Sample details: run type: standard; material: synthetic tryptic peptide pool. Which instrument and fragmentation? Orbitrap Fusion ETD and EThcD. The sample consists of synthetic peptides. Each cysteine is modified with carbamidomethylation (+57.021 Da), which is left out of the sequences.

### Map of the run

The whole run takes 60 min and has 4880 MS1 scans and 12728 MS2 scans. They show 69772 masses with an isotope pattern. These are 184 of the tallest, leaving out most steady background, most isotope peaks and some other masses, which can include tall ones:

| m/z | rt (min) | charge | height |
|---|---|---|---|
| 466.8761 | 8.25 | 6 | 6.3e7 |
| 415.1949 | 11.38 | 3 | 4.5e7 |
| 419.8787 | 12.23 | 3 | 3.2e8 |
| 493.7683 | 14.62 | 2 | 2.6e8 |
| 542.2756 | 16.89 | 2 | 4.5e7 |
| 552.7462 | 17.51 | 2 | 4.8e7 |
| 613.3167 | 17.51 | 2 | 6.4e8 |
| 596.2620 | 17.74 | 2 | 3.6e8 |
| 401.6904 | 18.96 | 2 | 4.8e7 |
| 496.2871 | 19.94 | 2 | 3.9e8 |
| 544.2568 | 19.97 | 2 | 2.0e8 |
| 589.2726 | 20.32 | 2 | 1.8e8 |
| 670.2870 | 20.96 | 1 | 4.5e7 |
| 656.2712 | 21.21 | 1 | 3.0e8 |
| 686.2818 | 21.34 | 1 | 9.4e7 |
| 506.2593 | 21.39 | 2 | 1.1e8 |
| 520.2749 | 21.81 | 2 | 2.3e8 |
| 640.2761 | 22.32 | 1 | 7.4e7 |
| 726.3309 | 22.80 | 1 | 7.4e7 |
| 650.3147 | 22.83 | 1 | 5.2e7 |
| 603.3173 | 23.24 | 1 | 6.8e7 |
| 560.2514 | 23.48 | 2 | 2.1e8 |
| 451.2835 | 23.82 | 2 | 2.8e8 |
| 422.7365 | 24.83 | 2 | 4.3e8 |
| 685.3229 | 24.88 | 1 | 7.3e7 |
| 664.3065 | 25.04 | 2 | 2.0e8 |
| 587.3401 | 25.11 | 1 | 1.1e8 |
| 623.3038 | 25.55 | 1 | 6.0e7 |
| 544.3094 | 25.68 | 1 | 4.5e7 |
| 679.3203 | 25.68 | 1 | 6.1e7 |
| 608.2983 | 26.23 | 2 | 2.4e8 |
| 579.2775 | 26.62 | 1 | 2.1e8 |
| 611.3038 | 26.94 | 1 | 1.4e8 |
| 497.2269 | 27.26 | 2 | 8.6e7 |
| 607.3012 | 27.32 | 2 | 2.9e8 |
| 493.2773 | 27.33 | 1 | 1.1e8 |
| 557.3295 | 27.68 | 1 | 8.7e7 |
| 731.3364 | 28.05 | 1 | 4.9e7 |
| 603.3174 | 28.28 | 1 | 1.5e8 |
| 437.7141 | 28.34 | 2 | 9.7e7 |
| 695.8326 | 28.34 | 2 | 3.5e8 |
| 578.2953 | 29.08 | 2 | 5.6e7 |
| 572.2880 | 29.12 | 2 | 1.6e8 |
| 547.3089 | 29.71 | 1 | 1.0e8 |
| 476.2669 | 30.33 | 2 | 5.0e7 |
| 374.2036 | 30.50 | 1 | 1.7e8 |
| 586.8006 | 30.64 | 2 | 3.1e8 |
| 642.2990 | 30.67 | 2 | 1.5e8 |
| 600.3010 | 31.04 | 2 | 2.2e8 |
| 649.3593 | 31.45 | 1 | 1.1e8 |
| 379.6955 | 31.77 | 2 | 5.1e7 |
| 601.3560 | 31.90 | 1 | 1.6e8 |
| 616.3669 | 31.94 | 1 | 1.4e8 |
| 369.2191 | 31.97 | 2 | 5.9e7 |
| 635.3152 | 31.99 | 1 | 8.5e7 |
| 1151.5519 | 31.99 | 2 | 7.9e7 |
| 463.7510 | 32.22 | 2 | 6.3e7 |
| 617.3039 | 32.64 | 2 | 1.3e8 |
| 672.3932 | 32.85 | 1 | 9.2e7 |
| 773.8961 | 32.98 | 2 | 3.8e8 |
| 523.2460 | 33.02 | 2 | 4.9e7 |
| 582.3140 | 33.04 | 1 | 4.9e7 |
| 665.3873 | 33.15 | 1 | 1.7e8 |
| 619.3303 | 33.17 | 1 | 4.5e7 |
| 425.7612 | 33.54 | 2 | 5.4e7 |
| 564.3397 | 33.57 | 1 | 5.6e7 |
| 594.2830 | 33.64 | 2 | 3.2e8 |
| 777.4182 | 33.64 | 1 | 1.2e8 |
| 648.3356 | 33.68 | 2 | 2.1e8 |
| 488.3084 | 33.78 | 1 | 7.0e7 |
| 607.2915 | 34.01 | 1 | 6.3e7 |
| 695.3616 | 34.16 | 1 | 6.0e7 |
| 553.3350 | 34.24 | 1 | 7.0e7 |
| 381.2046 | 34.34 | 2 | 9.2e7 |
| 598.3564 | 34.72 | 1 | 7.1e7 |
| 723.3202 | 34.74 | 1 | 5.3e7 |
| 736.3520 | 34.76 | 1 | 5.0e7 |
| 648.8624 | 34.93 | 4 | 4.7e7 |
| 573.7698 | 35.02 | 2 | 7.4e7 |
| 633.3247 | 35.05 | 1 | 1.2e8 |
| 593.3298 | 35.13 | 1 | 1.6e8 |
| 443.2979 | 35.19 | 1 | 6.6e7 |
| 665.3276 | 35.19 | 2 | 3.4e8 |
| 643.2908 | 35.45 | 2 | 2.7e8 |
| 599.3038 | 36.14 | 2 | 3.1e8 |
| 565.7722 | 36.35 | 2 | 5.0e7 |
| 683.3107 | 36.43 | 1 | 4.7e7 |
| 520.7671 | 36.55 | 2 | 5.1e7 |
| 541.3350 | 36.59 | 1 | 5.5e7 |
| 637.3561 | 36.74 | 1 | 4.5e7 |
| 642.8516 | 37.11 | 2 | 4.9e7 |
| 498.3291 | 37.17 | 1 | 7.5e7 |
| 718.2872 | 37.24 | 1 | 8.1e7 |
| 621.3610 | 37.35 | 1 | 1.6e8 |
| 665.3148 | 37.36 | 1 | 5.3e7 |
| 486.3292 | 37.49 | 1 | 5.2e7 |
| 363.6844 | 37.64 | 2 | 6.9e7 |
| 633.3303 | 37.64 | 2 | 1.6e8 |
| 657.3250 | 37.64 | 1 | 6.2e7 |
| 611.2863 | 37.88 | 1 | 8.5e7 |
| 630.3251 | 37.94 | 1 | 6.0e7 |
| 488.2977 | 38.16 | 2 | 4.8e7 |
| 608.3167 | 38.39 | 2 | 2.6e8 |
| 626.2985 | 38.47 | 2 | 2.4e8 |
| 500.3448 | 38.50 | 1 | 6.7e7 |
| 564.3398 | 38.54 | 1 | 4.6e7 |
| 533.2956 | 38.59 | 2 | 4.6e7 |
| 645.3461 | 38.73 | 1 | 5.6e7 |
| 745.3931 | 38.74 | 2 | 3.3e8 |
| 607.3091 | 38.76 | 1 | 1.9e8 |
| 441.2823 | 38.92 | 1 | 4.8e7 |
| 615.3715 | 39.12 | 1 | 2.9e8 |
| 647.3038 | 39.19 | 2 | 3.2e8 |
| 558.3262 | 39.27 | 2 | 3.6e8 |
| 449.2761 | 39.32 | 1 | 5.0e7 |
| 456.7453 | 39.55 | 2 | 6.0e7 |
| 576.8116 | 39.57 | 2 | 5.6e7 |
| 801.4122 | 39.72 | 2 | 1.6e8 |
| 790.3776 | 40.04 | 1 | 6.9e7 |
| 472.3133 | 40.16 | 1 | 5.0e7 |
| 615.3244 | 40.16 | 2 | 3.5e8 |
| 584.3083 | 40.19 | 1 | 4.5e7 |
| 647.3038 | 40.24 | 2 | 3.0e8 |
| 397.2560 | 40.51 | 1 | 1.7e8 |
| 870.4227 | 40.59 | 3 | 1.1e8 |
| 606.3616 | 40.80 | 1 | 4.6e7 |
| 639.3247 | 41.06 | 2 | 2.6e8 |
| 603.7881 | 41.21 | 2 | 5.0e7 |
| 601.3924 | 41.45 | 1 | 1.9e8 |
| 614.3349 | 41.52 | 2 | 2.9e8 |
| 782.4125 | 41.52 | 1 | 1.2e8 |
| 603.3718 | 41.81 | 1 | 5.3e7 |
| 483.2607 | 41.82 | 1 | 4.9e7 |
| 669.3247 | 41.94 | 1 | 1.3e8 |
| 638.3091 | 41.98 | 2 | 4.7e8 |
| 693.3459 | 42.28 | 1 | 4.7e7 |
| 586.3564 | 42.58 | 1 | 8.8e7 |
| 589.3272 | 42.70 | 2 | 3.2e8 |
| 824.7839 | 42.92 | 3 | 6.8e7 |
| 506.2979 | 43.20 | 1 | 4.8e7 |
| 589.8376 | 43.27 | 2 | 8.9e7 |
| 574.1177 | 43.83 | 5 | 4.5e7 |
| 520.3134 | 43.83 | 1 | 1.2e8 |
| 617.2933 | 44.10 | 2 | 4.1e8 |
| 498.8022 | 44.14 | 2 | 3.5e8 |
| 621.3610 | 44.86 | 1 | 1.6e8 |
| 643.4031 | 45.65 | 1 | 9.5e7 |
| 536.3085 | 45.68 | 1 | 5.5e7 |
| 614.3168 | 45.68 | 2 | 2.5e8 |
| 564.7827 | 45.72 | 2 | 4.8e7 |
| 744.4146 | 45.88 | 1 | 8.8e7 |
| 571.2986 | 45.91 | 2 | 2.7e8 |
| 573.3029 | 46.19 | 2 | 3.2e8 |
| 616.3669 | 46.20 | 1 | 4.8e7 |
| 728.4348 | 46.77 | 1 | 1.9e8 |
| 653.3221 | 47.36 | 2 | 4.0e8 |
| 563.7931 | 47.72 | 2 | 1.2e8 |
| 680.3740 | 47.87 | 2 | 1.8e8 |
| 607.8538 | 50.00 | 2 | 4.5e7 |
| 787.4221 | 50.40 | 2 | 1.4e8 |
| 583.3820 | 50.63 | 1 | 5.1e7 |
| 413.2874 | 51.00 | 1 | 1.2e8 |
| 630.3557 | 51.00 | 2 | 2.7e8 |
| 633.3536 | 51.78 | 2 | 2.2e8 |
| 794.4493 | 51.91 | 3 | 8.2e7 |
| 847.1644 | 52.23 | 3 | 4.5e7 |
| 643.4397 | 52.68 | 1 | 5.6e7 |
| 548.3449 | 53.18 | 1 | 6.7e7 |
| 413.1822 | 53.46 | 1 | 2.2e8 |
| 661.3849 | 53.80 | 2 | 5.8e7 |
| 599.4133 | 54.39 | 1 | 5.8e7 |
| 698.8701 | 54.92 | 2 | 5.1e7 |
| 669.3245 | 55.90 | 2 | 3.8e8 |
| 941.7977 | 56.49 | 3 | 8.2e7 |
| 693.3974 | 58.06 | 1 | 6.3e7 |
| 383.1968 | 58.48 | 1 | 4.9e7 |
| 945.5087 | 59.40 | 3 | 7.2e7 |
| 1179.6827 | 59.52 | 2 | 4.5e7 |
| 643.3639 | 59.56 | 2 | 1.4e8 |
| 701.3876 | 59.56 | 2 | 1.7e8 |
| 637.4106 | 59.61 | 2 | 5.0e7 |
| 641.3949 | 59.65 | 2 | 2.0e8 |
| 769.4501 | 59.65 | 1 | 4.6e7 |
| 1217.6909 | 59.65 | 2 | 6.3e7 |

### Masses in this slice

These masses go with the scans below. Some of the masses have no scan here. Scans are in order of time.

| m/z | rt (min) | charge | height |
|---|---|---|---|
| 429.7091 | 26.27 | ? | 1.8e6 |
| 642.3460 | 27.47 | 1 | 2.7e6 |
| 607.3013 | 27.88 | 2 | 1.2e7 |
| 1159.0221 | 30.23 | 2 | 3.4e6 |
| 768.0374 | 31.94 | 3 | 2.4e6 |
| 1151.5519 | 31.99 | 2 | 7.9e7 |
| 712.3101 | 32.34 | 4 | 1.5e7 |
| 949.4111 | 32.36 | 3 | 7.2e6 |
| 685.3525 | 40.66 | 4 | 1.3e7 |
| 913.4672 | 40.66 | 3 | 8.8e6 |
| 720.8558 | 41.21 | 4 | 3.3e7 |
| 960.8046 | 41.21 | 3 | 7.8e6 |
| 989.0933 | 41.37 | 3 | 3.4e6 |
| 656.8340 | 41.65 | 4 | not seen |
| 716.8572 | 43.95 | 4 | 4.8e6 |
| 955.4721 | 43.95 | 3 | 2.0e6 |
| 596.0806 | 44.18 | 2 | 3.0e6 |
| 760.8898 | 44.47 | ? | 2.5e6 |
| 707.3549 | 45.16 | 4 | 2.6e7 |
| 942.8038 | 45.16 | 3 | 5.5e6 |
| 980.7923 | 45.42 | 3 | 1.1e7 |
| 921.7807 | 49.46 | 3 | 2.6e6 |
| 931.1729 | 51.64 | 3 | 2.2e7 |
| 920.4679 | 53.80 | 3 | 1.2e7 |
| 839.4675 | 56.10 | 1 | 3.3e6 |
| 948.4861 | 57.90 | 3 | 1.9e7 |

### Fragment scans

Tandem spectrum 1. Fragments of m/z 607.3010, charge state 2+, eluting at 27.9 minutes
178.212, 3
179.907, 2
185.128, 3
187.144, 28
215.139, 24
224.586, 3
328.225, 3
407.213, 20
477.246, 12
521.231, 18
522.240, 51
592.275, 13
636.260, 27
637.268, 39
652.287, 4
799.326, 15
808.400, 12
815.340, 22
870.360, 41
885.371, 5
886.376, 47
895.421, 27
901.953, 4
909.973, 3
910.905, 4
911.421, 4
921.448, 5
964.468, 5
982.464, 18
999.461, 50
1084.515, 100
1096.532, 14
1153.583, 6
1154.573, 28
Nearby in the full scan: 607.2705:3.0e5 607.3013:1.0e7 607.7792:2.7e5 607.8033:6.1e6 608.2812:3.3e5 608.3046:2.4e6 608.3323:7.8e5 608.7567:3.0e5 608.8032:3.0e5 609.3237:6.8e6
Fragment assignments: -
Top hit: no reliable match

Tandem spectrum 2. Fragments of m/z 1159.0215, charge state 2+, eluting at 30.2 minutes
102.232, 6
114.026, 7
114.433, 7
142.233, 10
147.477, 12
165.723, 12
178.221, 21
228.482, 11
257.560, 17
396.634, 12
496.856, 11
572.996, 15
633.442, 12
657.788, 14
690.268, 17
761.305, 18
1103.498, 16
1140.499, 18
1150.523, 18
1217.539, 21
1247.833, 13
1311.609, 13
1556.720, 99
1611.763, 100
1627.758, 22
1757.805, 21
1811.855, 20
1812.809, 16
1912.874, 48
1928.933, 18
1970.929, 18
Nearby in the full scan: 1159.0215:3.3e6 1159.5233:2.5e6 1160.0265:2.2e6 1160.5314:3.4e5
Fragment assignments: b7 = 690.268, b8 = 761.305, y13 = 1103.498, precursor-NH3^2+ = 1150.523, y14 = 1217.539, y17 = 1556.720, z18 = 1611.763, y18 = 1627.758, z20 = 1811.855, z21 = 1912.874, y21 = 1928.933
Top hit: MAEGTAEAPLENGGGGDSGAGALER [0.90]

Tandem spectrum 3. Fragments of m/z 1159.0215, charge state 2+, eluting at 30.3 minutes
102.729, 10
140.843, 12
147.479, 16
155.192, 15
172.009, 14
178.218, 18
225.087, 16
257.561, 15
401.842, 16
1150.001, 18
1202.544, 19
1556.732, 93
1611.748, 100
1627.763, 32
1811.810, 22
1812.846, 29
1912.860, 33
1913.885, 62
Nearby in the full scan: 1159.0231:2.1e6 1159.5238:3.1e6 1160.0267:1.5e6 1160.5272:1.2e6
Same precursor as scan 2 and at about the same time. Shared peaks include that scan's y17, y18, z18 and z21.
Fragment assignments: precursor-H2O^2+ = 1150.001, z14+H = 1202.544, y17 = 1556.732, z18 = 1611.748, y18 = 1627.763, z20 = 1811.810, z21 = 1912.860, z21+H = 1913.885
Top hit: MAEGTAEAPLENGGGGDSGAGALER [0.60]; alternatively another sequence or form [0.40]

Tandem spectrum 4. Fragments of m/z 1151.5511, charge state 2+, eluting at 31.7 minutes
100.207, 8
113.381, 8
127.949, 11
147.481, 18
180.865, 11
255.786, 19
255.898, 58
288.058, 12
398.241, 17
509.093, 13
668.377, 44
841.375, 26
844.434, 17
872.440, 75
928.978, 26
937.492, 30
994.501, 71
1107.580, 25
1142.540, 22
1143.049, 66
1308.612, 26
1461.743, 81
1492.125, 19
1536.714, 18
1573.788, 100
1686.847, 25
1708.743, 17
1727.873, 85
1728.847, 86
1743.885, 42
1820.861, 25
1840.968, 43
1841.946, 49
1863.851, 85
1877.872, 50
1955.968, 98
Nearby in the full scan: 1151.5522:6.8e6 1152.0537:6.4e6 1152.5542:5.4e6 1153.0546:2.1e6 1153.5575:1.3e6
Fragment assignments: y4 = 398.241, y8 = 668.377, b9 = 841.375, y19^2+ = 872.440, y20^2+ = 928.978, y11 = 937.492, y12 = 994.501, y13 = 1107.580, precursor-H2O^2+ = 1142.540, precursor-NH3^2+ = 1143.049, b13 = 1308.612, y16 = 1461.743, c16 = 1536.714, z17 = 1573.788, y18 = 1686.847, z19 = 1727.873, y19 = 1743.885, z20+H = 1841.946, z21 = 1955.968
Top hit: GGESDLGPQPQELGPGDGVGGPPGK [0.99]

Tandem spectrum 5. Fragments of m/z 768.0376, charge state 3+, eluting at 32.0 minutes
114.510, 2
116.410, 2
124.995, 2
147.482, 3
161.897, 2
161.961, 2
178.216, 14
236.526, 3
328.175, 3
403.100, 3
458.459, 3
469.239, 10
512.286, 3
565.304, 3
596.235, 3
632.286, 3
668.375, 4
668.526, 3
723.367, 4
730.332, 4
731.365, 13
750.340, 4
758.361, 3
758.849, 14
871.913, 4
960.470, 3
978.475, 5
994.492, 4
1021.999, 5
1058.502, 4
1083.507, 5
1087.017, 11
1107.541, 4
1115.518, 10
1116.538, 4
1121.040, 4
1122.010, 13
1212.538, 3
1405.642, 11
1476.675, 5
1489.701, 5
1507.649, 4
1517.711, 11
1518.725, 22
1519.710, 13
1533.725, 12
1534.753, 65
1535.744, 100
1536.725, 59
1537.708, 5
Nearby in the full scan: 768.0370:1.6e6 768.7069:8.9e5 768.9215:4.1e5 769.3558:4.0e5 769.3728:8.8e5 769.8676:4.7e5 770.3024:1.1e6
The same neutral mass as scan 4, in a different charge state and at about the same time. The peaks in common include scan 4's c16, y8 and y12.
Fragment assignments: y11^2+ = 469.239, y6 = 512.286, y8 = 668.375, z16^2+ = 723.367, c8 = 730.332, y16^2+ = 731.365, z12 = 978.475, y12 = 994.492, z22^2+ = 1021.999, c11 = 1083.507, c12 = 1212.538, b16 = 1519.710, c16 = 1536.725
Top hit: GGESDLGPQPQELGPGDGVGGPPGK [0.90]

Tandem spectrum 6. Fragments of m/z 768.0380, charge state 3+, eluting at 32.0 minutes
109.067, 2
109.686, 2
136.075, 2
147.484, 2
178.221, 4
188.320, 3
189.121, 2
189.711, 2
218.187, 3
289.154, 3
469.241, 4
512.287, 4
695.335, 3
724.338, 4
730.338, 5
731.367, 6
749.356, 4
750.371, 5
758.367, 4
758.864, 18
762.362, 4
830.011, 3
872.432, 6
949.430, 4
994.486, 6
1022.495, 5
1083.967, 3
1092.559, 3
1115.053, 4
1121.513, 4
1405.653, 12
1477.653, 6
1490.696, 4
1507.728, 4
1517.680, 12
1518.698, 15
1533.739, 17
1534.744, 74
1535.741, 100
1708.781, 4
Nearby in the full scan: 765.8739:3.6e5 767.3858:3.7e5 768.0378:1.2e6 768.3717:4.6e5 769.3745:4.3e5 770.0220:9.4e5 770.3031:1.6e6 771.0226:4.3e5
Same precursor as scan 5 and at about the same time. The peaks in common include that scan's c8, y6, y11^2+, y12 and y16^2+.
Fragment assignments: y11^2+ = 469.241, y6 = 512.287, c8 = 730.338, y16^2+ = 731.367, precursor-NH3^3+ = 762.362, y19^2+ = 872.432, y12 = 994.486, z24^2+ = 1115.053, c18 = 1708.781
Top hit: GGESDLGPQPQELGPGDGVGGPPGK [0.90]

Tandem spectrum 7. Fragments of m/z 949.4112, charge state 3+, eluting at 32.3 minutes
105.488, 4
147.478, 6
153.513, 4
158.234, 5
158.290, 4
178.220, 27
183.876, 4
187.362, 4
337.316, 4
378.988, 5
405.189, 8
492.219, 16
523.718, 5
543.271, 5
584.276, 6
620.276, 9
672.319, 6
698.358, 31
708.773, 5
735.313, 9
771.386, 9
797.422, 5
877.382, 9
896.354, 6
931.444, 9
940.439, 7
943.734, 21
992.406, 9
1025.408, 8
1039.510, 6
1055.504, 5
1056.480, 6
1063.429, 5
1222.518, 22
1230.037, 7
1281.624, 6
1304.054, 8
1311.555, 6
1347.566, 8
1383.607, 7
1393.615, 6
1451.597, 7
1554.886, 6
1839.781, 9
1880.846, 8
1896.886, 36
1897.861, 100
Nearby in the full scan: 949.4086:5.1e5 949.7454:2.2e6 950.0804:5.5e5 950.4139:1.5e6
Fragment assignments: c3 = 405.189, c4 = 492.219, b10^2+ = 523.718, y5-NH3 = 584.276, c5 = 620.276, y6 = 698.358, b13-H2O^2+ = 708.773, c6 = 735.313, y7 = 797.422, c8 = 877.382, b16^2+ = 896.354, precursor-NH3^3+ = 943.734, c9 = 992.406, b18^2+ = 1025.408, z9 = 1039.510, y9 = 1055.504, y19-NH3^2+ = 1056.480, c10 = 1063.429, y22^2+ = 1230.037, z11 = 1281.624, y23^2+ = 1311.555, c13 = 1451.597
Top hit: HSYSQDAADACDIDEIEEVPTTSHR [0.99]

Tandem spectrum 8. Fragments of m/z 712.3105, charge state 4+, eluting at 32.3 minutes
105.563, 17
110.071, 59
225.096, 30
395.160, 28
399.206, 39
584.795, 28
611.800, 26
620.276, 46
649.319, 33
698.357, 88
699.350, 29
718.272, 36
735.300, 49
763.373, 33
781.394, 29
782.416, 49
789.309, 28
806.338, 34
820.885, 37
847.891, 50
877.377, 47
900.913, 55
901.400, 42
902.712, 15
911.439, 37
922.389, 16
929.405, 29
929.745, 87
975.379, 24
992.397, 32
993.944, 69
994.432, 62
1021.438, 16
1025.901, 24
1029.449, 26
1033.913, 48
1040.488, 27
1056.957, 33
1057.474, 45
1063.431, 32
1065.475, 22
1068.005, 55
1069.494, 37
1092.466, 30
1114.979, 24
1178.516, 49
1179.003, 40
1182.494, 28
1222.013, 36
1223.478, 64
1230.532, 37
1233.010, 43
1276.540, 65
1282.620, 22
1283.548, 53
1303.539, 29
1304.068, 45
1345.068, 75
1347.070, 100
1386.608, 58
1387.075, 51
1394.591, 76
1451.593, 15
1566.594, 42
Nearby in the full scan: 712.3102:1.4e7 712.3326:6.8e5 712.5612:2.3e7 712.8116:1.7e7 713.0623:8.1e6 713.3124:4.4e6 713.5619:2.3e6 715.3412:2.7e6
Same neutral mass as scan 7, in a different charge state and at about the same time. Recurring here: scan 7's c5, c6, c8, c9, c10, c13 and y6.
Fragment assignments: imm H = 110.071, b2 = 225.096, b7^2+ = 395.160, y3 = 399.206, y10^2+ = 584.795, c5 = 620.276, y11^2+ = 649.319, y6 = 698.357, b6 = 718.272, c6 = 735.300, y13^2+ = 763.373, z7 = 781.394, z7+H = 782.416, b7 = 789.309, c7 = 806.338, y14^2+ = 820.885, c8 = 877.377, y15^2+ = 900.913, b9 = 975.379, c9 = 992.397, y17^2+ = 993.944, z18^2+ = 1021.438, y18^2+ = 1029.449, c18^2+ = 1033.913, z9+H = 1040.488, z19^2+ = 1056.957, c10 = 1063.431, z21^2+ = 1178.516, c21^2+ = 1182.494, z22^2+ = 1222.013, c11 = 1223.478, c22^2+ = 1233.010, c23^2+ = 1276.540, z11+H = 1282.620, z23^2+ = 1303.539, c24^2+ = 1345.068, z24^2+ = 1347.070, c13 = 1451.593, c14 = 1566.594
Top hit: HSYSQDAADACDIDEIEEVPTTSHR [0.99]

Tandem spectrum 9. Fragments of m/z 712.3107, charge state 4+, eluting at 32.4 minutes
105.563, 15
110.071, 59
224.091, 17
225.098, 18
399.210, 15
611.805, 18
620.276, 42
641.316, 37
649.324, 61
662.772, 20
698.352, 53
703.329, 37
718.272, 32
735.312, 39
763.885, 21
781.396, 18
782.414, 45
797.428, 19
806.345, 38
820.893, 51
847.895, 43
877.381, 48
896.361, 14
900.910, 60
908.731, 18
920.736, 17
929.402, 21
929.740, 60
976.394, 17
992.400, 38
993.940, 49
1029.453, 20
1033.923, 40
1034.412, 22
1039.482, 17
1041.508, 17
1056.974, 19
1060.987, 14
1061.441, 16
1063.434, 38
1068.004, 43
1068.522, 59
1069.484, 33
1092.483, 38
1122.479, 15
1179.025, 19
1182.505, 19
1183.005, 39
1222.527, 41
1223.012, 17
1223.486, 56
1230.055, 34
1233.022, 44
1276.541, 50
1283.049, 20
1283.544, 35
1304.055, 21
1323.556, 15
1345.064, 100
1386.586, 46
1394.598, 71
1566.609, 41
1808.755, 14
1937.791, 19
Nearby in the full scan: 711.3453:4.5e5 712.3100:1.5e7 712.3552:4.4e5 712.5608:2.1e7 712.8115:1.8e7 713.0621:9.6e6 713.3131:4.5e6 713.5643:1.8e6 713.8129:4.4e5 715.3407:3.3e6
The same precursor as scan 8 and at about the same time. The peaks in common include scan 8's y6, y11^2+, y14^2+, y15^2+, y17^2+, y18^2+, z7 and z19^2+.
Fragment assignments: imm H = 110.071, b2 = 225.098, y3 = 399.210, c5 = 620.276, z11^2+ = 641.316, y11^2+ = 649.324, y6 = 698.352, b6 = 718.272, c6 = 735.312, z7 = 781.396, z7+H = 782.414, y7 = 797.428, c7 = 806.345, y14^2+ = 820.893, c8 = 877.381, b16^2+ = 896.361, y15^2+ = 900.910, c9 = 992.400, y17^2+ = 993.940, y18^2+ = 1029.453, c18^2+ = 1033.923, z9 = 1039.482, z19^2+ = 1056.974, c10 = 1063.434, y20^2+ = 1122.479, c21^2+ = 1182.505, c21^2+ isotope = 1183.005, c11 = 1223.486, y22^2+ = 1230.055, c22^2+ = 1233.022, c23^2+ = 1276.541, c24^2+ = 1345.064, c14 = 1566.609, c16 = 1808.755, c17 = 1937.791
Top hit: HSYSQDAADACDIDEIEEVPTTSHR [0.99]

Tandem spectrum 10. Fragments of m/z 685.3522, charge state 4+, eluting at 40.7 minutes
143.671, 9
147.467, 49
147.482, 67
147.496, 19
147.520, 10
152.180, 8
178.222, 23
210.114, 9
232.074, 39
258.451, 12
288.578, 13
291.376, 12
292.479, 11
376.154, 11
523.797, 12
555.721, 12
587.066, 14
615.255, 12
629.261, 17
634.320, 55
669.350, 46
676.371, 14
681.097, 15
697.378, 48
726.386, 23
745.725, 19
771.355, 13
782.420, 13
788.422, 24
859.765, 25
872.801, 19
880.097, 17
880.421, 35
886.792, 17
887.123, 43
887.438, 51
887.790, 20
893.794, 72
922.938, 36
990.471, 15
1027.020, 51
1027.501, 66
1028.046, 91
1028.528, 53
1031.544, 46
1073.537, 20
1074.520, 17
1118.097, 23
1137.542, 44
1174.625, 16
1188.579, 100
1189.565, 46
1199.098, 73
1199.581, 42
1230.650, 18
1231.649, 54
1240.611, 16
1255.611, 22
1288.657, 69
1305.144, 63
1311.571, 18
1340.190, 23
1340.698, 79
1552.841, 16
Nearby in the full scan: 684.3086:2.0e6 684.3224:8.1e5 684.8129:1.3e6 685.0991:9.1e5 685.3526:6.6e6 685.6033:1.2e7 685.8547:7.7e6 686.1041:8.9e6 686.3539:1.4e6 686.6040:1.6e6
Fragment assignments: b3 = 376.154, c5 = 634.320, precursor-CH4SO^4+ = 669.350, precursor-NH3^4+ = 681.097, y20^3+ = 745.725, y21^3+ = 788.422, c15^2+ = 887.438, c16^2+ = 922.938, c9 = 1073.537, y20^2+ = 1118.097, c10 = 1188.579, c21^2+ = 1199.098, z22^2+ = 1230.650, c22^2+ = 1255.611, c23^2+ = 1305.144, z14+H = 1552.841
Top hit: M[Oxidation]DIQLDPARDDLPLM[Oxidation]ANTSHILVK [0.90]

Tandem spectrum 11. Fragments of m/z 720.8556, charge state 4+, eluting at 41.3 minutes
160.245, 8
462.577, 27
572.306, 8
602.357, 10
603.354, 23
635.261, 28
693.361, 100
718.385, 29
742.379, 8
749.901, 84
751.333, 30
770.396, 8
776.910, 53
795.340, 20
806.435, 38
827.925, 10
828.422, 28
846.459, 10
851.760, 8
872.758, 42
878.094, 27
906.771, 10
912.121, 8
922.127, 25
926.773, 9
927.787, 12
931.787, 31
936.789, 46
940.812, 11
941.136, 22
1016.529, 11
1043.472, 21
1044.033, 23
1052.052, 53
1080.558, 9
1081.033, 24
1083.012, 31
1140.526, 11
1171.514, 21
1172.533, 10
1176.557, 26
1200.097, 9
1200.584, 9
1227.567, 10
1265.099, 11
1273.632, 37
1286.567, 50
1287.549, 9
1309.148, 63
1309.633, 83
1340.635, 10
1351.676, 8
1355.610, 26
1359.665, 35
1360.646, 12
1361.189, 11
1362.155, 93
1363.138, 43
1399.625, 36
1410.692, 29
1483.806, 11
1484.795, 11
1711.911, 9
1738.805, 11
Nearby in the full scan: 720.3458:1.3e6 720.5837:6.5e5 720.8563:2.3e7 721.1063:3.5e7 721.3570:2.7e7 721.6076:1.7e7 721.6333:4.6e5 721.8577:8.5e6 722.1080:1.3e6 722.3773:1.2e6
Fragment assignments: y12^3+ = 462.577, z10^2+ = 572.306, z5 = 602.357, z5+H = 603.354, b11^2+ = 635.261, y12^2+ = 693.361, z6+H = 718.385, y13^2+ = 749.901, c7 = 795.340, y14^2+ = 806.435, z23^3+ = 872.758, y23^3+ = 878.094, c9 = 1043.472, z18^2+ = 1044.033, y18^2+ = 1052.052, c19^2+ = 1083.012, c20^2+ = 1140.526, c10 = 1171.514, c24^2+ = 1362.155, c12 = 1399.625, c15 = 1738.805
Top hit: FTAM[Oxidation]SSHFTQDLLPEQGIQDAFPKR [0.90]

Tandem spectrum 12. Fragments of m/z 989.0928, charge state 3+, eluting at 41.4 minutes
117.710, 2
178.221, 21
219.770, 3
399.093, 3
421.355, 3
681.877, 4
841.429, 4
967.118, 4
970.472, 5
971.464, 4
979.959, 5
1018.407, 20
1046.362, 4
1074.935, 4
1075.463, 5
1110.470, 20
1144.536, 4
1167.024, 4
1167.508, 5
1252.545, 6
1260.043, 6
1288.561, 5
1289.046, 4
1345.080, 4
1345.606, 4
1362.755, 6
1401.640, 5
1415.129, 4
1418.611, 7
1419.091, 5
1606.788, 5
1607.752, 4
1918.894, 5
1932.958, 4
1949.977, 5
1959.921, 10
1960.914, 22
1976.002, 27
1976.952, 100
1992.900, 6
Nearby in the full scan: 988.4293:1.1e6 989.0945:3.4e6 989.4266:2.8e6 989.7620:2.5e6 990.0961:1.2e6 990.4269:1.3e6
Fragment assignments: y17^2+ = 1018.407, y18^2+ = 1074.935, y19^2+ = 1110.470, y20^2+ = 1167.024, y21^2+ = 1260.043, y22^2+ = 1288.561, y23^2+ = 1345.080, y24^2+ = 1418.611, c18 = 1992.900
Top hit: EM[Oxidation]IGWIALGQNSSGEEEQDHWEEM[Oxidation]K [0.90]

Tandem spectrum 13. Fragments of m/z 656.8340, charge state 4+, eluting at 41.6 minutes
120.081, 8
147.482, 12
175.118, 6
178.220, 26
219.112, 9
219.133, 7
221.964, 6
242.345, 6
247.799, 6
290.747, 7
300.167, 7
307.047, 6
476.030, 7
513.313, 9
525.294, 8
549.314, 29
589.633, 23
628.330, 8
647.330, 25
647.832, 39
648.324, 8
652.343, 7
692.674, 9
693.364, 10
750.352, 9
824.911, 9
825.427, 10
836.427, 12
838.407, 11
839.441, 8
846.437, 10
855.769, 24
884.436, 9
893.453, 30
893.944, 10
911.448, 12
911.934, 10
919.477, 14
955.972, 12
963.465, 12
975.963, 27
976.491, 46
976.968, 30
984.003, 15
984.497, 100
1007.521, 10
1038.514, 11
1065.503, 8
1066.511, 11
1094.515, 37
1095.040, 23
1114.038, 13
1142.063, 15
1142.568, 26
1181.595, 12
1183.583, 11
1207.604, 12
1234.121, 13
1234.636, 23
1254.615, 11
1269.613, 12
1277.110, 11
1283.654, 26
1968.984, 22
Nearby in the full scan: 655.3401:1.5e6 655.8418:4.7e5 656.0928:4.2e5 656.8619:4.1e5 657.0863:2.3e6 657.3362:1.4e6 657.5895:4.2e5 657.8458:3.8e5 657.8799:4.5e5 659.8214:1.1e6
Fragment assignments: imm F = 120.081, y1 = 175.118, y5 = 513.313, b5 = 549.314, y17^3+ = 589.633, y6 = 628.330, y12-H2O^2+ = 647.330, y12-H2O^2+ isotope = 647.832, z12^2+ = 648.324, precursor-H2O^4+ = 652.343, y20^3+ = 692.674, y14^2+ = 750.352, c16^2+ = 824.911, y8-NH3 = 839.441, c17^2+ = 893.453, y9-NH3 = 976.491, c19^2+ = 1007.521, y20^2+ = 1038.514, z21^2+ = 1094.515, c22^2+ = 1142.063, c22^2+ isotope = 1142.568, z11 = 1181.595, z23^2+ = 1207.604, c24^2+ = 1234.121
Top hit: GHLLQPPDPGLTSNFGHLDDPGLAR [0.99]

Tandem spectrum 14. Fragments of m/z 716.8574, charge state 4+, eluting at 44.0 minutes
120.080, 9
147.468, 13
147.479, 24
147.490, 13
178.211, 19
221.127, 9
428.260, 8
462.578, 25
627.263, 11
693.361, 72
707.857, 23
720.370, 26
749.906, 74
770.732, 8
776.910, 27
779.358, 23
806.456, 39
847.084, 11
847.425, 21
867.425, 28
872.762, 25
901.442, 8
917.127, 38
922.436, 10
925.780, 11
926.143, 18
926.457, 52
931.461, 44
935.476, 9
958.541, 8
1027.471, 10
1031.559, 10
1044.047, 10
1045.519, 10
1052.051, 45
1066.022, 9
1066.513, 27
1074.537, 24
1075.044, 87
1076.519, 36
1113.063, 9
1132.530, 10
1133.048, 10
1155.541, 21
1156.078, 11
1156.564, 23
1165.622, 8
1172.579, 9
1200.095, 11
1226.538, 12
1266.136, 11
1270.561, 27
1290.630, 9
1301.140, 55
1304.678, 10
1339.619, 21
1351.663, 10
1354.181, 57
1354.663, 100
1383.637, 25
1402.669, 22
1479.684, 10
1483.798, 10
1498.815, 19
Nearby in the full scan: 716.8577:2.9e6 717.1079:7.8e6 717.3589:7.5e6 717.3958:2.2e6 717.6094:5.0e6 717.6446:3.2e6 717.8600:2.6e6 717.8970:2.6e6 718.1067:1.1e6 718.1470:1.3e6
Against scan 11, the neutral mass is about 15.99 Da lighter. Shared peaks include that scan's y12^2+, y12^3+, y13^2+, y18^2+ and z18^2+. Moved by the same mass, divided by the ion's charge: that scan's b11^2+ to 627.263, c7 to 779.358, c9 to 1027.471, c10 to 1155.541, c12 to 1383.637.
Fragment assignments: imm F = 120.080, a2 = 221.127, y12^3+ = 462.578, b11^2+ = 627.263, y12^2+ = 693.361, y13^2+ = 749.906, c7 = 779.358, y14^2+ = 806.456, z23^3+ = 867.425, y23^3+ = 872.762, z8 = 958.541, c9 = 1027.471, y9 = 1031.559, z18^2+ = 1044.047, y18^2+ = 1052.051, b19^2+ = 1066.513, c19^2+ = 1075.044, c20^2+ = 1132.530, c10 = 1155.541, z20^2+ = 1156.078, c11 = 1270.561, c24^2+ = 1354.181, c12 = 1383.637, b13 = 1479.684, z13+H = 1483.798, y13 = 1498.815
Top hit: FTAMSSHFTQDLLPEQGIQDAFPKR [0.99]

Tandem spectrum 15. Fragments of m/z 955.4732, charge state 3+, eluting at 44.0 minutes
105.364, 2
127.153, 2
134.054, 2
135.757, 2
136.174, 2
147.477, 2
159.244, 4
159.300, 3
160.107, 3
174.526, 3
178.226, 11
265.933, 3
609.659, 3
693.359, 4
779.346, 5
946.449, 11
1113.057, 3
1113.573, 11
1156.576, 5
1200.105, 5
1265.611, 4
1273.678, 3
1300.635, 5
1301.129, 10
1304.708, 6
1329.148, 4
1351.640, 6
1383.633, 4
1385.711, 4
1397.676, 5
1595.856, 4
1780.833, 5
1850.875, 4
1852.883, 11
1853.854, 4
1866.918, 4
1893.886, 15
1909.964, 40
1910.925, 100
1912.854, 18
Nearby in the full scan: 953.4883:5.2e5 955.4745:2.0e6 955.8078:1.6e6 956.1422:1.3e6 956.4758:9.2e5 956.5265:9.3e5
Same neutral mass as scan 14, at another charge and at about the same time. Recurring here: scan 14's c7, c12 and y12^2+.
Fragment assignments: y12^2+ = 693.359, c7 = 779.346, z23^2+ = 1300.635, z23^2+ isotope = 1301.129, c12 = 1383.633, y12 = 1385.711, z14 = 1595.856, c16 = 1850.875
Top hit: FTAMSSHFTQDLLPEQGIQDAFPKR [0.90]

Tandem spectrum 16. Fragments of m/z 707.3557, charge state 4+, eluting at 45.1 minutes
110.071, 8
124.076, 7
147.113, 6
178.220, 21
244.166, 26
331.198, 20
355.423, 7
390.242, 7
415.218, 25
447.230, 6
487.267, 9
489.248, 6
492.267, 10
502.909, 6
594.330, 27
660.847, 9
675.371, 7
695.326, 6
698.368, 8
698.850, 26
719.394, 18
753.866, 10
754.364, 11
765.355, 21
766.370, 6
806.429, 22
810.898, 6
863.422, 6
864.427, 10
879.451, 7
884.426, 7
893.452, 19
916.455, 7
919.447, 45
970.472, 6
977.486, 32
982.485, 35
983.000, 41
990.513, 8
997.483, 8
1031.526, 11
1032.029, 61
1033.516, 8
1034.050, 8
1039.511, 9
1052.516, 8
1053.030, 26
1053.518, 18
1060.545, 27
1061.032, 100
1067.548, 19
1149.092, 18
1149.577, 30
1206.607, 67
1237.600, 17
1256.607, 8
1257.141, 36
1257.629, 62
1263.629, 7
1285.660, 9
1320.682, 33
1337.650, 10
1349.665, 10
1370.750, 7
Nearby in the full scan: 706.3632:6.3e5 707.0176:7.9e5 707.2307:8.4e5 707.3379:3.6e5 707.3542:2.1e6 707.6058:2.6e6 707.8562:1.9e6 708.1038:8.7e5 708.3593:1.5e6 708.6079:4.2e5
Fragment assignments: imm H = 110.071, y1 = 147.113, y2 = 244.166, y3 = 331.198, y4-NH3 = 415.218, c8^2+ = 447.230, y9^2+ = 489.248, c4 = 492.267, b13^3+ = 502.909, y12^2+ = 660.847, z6+H = 695.326, c6 = 719.394, b13^2+ = 753.866, b13^2+ isotope = 754.364, z7 = 765.355, c7 = 806.429, c14^2+ = 810.898, y8-NH3 = 863.422, z8 = 864.427, c15^2+ = 884.426, c8 = 893.452, b16-H2O^2+ = 916.455, y16^2+ = 919.447, y9 = 977.486, c17^2+ = 982.485, c18^2+ = 1032.029, z10 = 1060.545, c19^2+ = 1067.548, c20^2+ = 1149.092, c21^2+ = 1206.607, c22^2+ = 1257.141, c11 = 1263.629, y12 = 1320.682
Top hit: HSLHLNSSIPCM[Oxidation]IPFVPVAYDTSPK [0.99]

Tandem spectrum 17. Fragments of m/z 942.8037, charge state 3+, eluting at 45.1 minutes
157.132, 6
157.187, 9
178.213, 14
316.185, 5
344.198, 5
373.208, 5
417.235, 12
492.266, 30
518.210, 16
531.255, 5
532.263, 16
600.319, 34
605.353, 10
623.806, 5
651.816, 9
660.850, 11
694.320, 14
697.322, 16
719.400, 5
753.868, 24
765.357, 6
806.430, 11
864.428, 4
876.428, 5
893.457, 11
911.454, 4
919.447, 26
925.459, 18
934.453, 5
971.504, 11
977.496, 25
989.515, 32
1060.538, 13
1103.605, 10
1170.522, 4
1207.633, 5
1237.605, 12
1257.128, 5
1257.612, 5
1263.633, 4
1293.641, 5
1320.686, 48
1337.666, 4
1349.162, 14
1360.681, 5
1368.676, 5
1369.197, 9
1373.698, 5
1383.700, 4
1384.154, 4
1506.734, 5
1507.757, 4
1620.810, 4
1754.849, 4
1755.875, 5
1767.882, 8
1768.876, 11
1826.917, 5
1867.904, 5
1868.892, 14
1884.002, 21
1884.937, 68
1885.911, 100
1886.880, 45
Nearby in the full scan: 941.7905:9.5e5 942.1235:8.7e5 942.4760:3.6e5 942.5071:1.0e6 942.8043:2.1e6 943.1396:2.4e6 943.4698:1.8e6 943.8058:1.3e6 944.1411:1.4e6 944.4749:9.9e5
The same neutral mass as scan 16, at another charge and at about the same time. Recurring here: that scan's c22^2+, y9, y12, y12^2+, y16^2+, z7, z8 and z10.
Fragment assignments: z3+H = 316.185, internal PFV = 344.198, z4+H = 417.235, c4 = 492.266, internal IPCM[Oxidation] = 518.210, z5 = 531.255, z5+H = 532.263, c5 = 605.353, b11^2+ = 623.806, y12^2+ = 660.850, z6 = 694.320, b12^2+ = 697.322, c6 = 719.400, b13^2+ = 753.868, z7 = 765.357, c7 = 806.430, z8 = 864.428, b8 = 876.428, c8 = 893.457, z16^2+ = 911.454, y16^2+ = 919.447, b16^2+ = 925.459, b9-H2O = 971.504, y9 = 977.496, b9 = 989.515, z10 = 1060.538, c10 = 1103.605, z11 = 1207.633, c22^2+ = 1257.128, c11 = 1263.633, z23^2+ = 1293.641, y12 = 1320.686, c24^2+ = 1349.162, b13 = 1506.734, c14 = 1620.810, c15 = 1767.882, c15 isotope = 1768.876
Top hit: HSLHLNSSIPCM[Oxidation]IPFVPVAYDTSPK [0.99]

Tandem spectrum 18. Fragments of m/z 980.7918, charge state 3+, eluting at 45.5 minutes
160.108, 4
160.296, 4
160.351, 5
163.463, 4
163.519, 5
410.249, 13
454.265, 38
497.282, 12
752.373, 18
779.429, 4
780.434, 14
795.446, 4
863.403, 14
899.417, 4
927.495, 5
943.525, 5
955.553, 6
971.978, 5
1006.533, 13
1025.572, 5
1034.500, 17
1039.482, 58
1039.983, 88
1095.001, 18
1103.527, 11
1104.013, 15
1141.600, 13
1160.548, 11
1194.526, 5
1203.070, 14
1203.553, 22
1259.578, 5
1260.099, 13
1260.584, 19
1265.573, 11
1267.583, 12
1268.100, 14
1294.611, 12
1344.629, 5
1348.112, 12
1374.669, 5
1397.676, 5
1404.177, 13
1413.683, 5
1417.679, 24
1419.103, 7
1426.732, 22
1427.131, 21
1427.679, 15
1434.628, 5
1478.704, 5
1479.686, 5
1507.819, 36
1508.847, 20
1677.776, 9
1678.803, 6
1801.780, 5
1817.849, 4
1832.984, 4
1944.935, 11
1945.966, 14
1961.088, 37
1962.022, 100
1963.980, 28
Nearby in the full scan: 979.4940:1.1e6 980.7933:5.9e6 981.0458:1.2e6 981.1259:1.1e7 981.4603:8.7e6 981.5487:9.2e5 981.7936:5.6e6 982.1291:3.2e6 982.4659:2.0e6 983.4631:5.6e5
Fragment assignments: z3+H = 410.249, z4+H = 497.282, c6 = 752.373, z7 = 779.429, z7+H = 780.434, y7 = 795.446, b7 = 863.403, z9 = 1025.572, c9 = 1034.500, y18^2+ = 1039.482, y18^2+ isotope = 1039.983, y19-NH3^2+ = 1095.001, y19^2+ = 1103.527, z10+H = 1141.600, c10 = 1194.526, z22^2+ = 1259.578, c11 = 1265.573, y22^2+ = 1267.583, c13 = 1478.704, y12 = 1479.686, c15 = 1801.780
Top hit: FVCNTLQPGCANVCYDVFSPVSHLR [0.90]

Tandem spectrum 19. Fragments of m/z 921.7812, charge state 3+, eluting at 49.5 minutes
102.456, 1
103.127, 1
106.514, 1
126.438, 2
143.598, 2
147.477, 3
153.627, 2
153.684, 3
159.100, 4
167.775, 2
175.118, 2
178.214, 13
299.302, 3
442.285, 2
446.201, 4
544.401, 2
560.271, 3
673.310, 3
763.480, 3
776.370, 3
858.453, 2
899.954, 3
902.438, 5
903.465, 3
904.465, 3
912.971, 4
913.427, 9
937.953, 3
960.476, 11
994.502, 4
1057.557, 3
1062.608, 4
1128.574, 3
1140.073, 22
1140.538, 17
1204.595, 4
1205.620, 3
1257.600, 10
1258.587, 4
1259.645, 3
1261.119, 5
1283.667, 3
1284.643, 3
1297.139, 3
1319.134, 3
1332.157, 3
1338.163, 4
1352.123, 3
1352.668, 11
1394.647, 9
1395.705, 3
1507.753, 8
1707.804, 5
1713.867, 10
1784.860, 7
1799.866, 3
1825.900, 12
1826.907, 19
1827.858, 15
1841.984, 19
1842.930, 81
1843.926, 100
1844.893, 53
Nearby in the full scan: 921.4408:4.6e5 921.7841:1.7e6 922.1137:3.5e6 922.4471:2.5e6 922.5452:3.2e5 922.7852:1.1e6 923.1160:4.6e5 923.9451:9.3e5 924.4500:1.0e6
Fragment assignments: z1 = 159.100, y1 = 175.118, z4+H = 446.201, y5 = 560.271, z6 = 673.310, b16^2+ = 902.438, b17^2+ = 937.953, y9 = 960.476, b18^2+ = 994.502, z10 = 1057.557, z11 = 1128.574, z21^2+ = 1140.073, z22^2+ = 1204.595, c11 = 1257.600, z23^2+ = 1261.119, z14 = 1507.753, c15 = 1707.804
Top hit: [Gln->pyro-Glu]-QDLEAAYHITDIHEALALSEVGNDR [0.99]

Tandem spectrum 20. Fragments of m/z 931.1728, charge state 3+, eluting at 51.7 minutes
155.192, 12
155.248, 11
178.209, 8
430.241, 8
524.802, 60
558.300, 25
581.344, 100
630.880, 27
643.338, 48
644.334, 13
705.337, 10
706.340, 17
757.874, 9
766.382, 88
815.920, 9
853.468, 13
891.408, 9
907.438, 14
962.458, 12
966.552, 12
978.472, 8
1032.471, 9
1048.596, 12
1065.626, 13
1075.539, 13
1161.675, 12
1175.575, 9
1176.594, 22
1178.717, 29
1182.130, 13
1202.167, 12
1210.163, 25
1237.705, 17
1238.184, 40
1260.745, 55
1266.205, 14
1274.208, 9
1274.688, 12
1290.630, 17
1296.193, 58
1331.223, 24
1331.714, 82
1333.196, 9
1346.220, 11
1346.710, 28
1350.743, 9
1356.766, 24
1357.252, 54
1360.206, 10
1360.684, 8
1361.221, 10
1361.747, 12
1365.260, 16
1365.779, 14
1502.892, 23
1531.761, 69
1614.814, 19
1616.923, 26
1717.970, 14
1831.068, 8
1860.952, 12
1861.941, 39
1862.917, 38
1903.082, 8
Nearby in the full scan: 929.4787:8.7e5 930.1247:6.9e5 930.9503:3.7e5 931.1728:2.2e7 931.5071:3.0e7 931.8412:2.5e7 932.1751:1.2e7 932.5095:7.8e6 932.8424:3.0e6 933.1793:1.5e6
Fragment assignments: z4 = 430.241, b10^2+ = 524.802, z5 = 558.300, b11^2+ = 581.344, b12^2+ = 630.880, c6 = 643.338, z6 = 705.337, z6+H = 706.340, y13-NH3^2+ = 757.874, y13^2+ = 766.382, y14^2+ = 815.920, c8 = 853.468, z7 = 891.408, y7 = 907.438, z8 = 962.458, c9 = 966.552, y8 = 978.472, b10 = 1048.596, c10 = 1065.626, z9 = 1075.539, b11 = 1161.675, y10-NH3 = 1175.575, z10 = 1176.594, c11 = 1178.717, c21^2+ = 1182.130, z21^2+ = 1202.167, y21^2+ = 1210.163, z22^2+ = 1237.705, b12 = 1260.745, z23^2+ = 1266.205, y23^2+ = 1274.208, z11 = 1290.630, c23^2+ = 1296.193, c24^2+ = 1331.714, c14 = 1502.892, y13 = 1531.761, z14 = 1614.814, c15 = 1616.923, c16 = 1717.970, c17 = 1831.068
Top hit: M[Oxidation]PGARPLPLVLVPQNTLAWM[Oxidation]QLDAK [0.95]

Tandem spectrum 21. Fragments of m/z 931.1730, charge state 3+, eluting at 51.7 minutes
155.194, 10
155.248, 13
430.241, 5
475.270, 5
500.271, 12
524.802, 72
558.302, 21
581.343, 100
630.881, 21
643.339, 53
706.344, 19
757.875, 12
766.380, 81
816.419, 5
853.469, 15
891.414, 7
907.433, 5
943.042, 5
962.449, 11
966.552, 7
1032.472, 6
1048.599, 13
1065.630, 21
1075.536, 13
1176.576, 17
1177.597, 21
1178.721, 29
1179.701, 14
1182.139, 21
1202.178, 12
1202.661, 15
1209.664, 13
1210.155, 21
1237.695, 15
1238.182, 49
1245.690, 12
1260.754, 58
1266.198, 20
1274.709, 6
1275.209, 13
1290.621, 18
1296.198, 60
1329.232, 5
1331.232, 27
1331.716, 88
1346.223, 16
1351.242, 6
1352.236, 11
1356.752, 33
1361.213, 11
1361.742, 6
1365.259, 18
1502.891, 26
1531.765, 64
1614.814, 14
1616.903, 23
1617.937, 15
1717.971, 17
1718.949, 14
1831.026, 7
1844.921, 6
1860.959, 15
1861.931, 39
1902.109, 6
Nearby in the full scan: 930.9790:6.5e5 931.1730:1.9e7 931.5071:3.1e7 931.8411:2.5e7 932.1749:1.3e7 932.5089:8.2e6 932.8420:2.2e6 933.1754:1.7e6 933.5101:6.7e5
Same precursor as scan 20 and at about the same time. Shared peaks include scan 20's z8, z9, z10, z11, z14, z21^2+, z22^2+ and z23^2+.
Fragment assignments: z4 = 430.241, b9^2+ = 475.270, b10^2+ = 524.802, z5 = 558.302, b11^2+ = 581.343, b12^2+ = 630.881, c6 = 643.339, z6+H = 706.344, y13-NH3^2+ = 757.875, y13^2+ = 766.380, c8 = 853.469, z7 = 891.414, y7 = 907.433, b18^2+ = 943.042, z8 = 962.449, c9 = 966.552, b10 = 1048.599, c10 = 1065.630, z9 = 1075.536, z10 = 1176.576, z10+H = 1177.597, c11 = 1178.721, c21^2+ = 1182.139, z21^2+ = 1202.178, z22^2+ = 1237.695, y22^2+ = 1245.690, b12 = 1260.754, z23^2+ = 1266.198, z11 = 1290.621, c23^2+ = 1296.198, c24^2+ = 1331.716, c14 = 1502.891, y13 = 1531.765, z14 = 1614.814, c15 = 1616.903, c16 = 1717.971, c17 = 1831.026, c18 = 1902.109
Top hit: M[Oxidation]PGARPLPLVLVPQNTLAWM[Oxidation]QLDAK [0.98]

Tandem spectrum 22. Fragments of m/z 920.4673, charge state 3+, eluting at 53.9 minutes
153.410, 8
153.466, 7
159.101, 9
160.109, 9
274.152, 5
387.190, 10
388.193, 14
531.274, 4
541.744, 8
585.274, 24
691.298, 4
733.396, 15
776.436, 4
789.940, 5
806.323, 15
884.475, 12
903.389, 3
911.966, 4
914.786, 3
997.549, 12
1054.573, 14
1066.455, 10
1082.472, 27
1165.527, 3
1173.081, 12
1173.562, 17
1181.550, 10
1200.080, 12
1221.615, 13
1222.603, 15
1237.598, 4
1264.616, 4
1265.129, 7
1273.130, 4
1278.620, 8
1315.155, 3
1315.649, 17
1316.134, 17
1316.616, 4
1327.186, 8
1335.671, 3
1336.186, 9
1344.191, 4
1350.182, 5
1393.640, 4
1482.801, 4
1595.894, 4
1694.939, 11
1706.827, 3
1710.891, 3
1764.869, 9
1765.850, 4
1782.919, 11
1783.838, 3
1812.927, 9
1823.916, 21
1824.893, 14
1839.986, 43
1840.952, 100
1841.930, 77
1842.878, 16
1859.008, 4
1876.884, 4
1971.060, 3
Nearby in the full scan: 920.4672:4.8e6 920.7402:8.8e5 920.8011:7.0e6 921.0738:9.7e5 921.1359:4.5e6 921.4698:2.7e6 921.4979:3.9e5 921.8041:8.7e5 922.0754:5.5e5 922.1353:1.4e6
Fragment assignments: z1 = 159.101, z2+H = 274.152, z3 = 387.190, y4 = 531.274, y8^2+ = 541.744, y5 = 691.298, b14^2+ = 733.396, b15^2+ = 789.940, y6 = 806.323, c8 = 884.475, z7 = 903.389, precursor-NH3^3+ = 914.786, c9 = 997.549, c10 = 1054.573, z8 = 1066.455, y8 = 1082.472, z9 = 1165.527, y20^2+ = 1173.081, y9 = 1181.550, z21^2+ = 1221.615, y22-NH3^2+ = 1264.616, z22^2+ = 1265.129, y22^2+ = 1273.130, z10 = 1278.620, y23-NH3^2+ = 1315.155, z23^2+ = 1315.649, z11 = 1393.640, c14 = 1482.801, c15 = 1595.894, c16 = 1694.939, z14 = 1706.827, z15+H = 1764.869
Top hit: ITSLPAM[Oxidation]HLGLLSDLVYLDCQNNR [0.99]

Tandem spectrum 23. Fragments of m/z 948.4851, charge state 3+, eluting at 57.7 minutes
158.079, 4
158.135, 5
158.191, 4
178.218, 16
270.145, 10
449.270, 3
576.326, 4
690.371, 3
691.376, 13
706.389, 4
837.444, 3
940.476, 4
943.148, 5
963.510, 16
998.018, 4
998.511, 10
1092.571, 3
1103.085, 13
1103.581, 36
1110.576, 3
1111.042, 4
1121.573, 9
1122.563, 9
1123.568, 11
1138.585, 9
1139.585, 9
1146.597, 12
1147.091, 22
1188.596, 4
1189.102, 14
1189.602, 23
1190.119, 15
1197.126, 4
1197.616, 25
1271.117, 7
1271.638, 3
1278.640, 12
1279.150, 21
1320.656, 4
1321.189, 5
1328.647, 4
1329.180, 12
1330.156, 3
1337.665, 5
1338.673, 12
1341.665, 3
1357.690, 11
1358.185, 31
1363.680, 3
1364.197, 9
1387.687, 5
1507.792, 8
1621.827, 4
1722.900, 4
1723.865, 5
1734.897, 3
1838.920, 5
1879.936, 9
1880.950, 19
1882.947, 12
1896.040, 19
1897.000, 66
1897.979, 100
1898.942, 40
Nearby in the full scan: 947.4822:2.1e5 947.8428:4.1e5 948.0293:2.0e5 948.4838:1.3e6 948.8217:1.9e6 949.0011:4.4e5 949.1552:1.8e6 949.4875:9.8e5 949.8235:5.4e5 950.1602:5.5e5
Fragment assignments: b3-H2O = 270.145, z5 = 576.326, z6 = 690.371, z6+H = 691.376, y6 = 706.389, z7 = 837.444, y8 = 940.476, c9 = 963.510, y17^2+ = 998.018, y19^2+ = 1103.085, c10 = 1110.576, y10-NH3 = 1121.573, z10 = 1122.563, z10 isotope = 1123.568, y10 = 1138.585, y10 isotope = 1139.585, y20^2+ = 1146.597, y20^2+ isotope = 1147.091, y21-NH3^2+ = 1188.596, z21^2+ = 1189.102, z21^2+ isotope = 1189.602, y21^2+ = 1197.126, y22^2+ = 1278.640, y22^2+ isotope = 1279.150, b23^2+ = 1320.656, c23^2+ = 1329.180, z12 = 1337.665, z12+H = 1338.673, c24^2+ = 1357.690, c24^2+ isotope = 1358.185, z24^2+ = 1363.680, c13 = 1507.792, c14 = 1621.827, c15 = 1722.900, z15 = 1734.897, y16-H2O = 1879.936, y16-NH3 = 1880.950, z16+H = 1882.947, y16 = 1897.979
Top hit: TSVYTSPLPFIFHNTTPSFNQLFGK [0.99]

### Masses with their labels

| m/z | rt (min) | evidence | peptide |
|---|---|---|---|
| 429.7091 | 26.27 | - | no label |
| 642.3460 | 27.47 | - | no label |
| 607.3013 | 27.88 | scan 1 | no label |
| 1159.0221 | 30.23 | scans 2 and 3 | MAEGTAEAPLENGGGGDSGAGALER |
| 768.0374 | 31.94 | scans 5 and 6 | GGESDLGPQPQELGPGDGVGGPPGK |
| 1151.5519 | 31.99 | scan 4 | GGESDLGPQPQELGPGDGVGGPPGK |
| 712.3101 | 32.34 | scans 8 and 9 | HSYSQDAADACDIDEIEEVPTTSHR |
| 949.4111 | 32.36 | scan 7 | HSYSQDAADACDIDEIEEVPTTSHR |
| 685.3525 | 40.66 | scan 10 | M[Oxidation]DIQLDPARDDLPLM[Oxidation]ANTSHILVK |
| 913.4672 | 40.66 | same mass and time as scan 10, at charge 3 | M[Oxidation]DIQLDPARDDLPLM[Oxidation]ANTSHILVK |
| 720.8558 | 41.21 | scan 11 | FTAM[Oxidation]SSHFTQDLLPEQGIQDAFPKR |
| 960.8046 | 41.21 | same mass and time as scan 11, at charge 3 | FTAM[Oxidation]SSHFTQDLLPEQGIQDAFPKR |
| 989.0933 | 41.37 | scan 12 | EM[Oxidation]IGWIALGQNSSGEEEQDHWEEM[Oxidation]K |
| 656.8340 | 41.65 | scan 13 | GHLLQPPDPGLTSNFGHLDDPGLAR |
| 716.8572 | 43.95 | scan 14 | FTAMSSHFTQDLLPEQGIQDAFPKR |
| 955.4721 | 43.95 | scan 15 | FTAMSSHFTQDLLPEQGIQDAFPKR |
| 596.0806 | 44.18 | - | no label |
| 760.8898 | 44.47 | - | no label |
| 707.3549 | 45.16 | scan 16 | HSLHLNSSIPCM[Oxidation]IPFVPVAYDTSPK |
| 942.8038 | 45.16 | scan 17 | HSLHLNSSIPCM[Oxidation]IPFVPVAYDTSPK |
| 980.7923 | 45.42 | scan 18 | FVCNTLQPGCANVCYDVFSPVSHLR |
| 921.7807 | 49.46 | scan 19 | [Gln->pyro-Glu]-QDLEAAYHITDIHEALALSEVGNDR |
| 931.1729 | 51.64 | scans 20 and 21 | M[Oxidation]PGARPLPLVLVPQNTLAWM[Oxidation]QLDAK |
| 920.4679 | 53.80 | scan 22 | ITSLPAM[Oxidation]HLGLLSDLVYLDCQNNR |
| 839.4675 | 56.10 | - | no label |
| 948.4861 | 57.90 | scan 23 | TSVYTSPLPFIFHNTTPSFNQLFGK |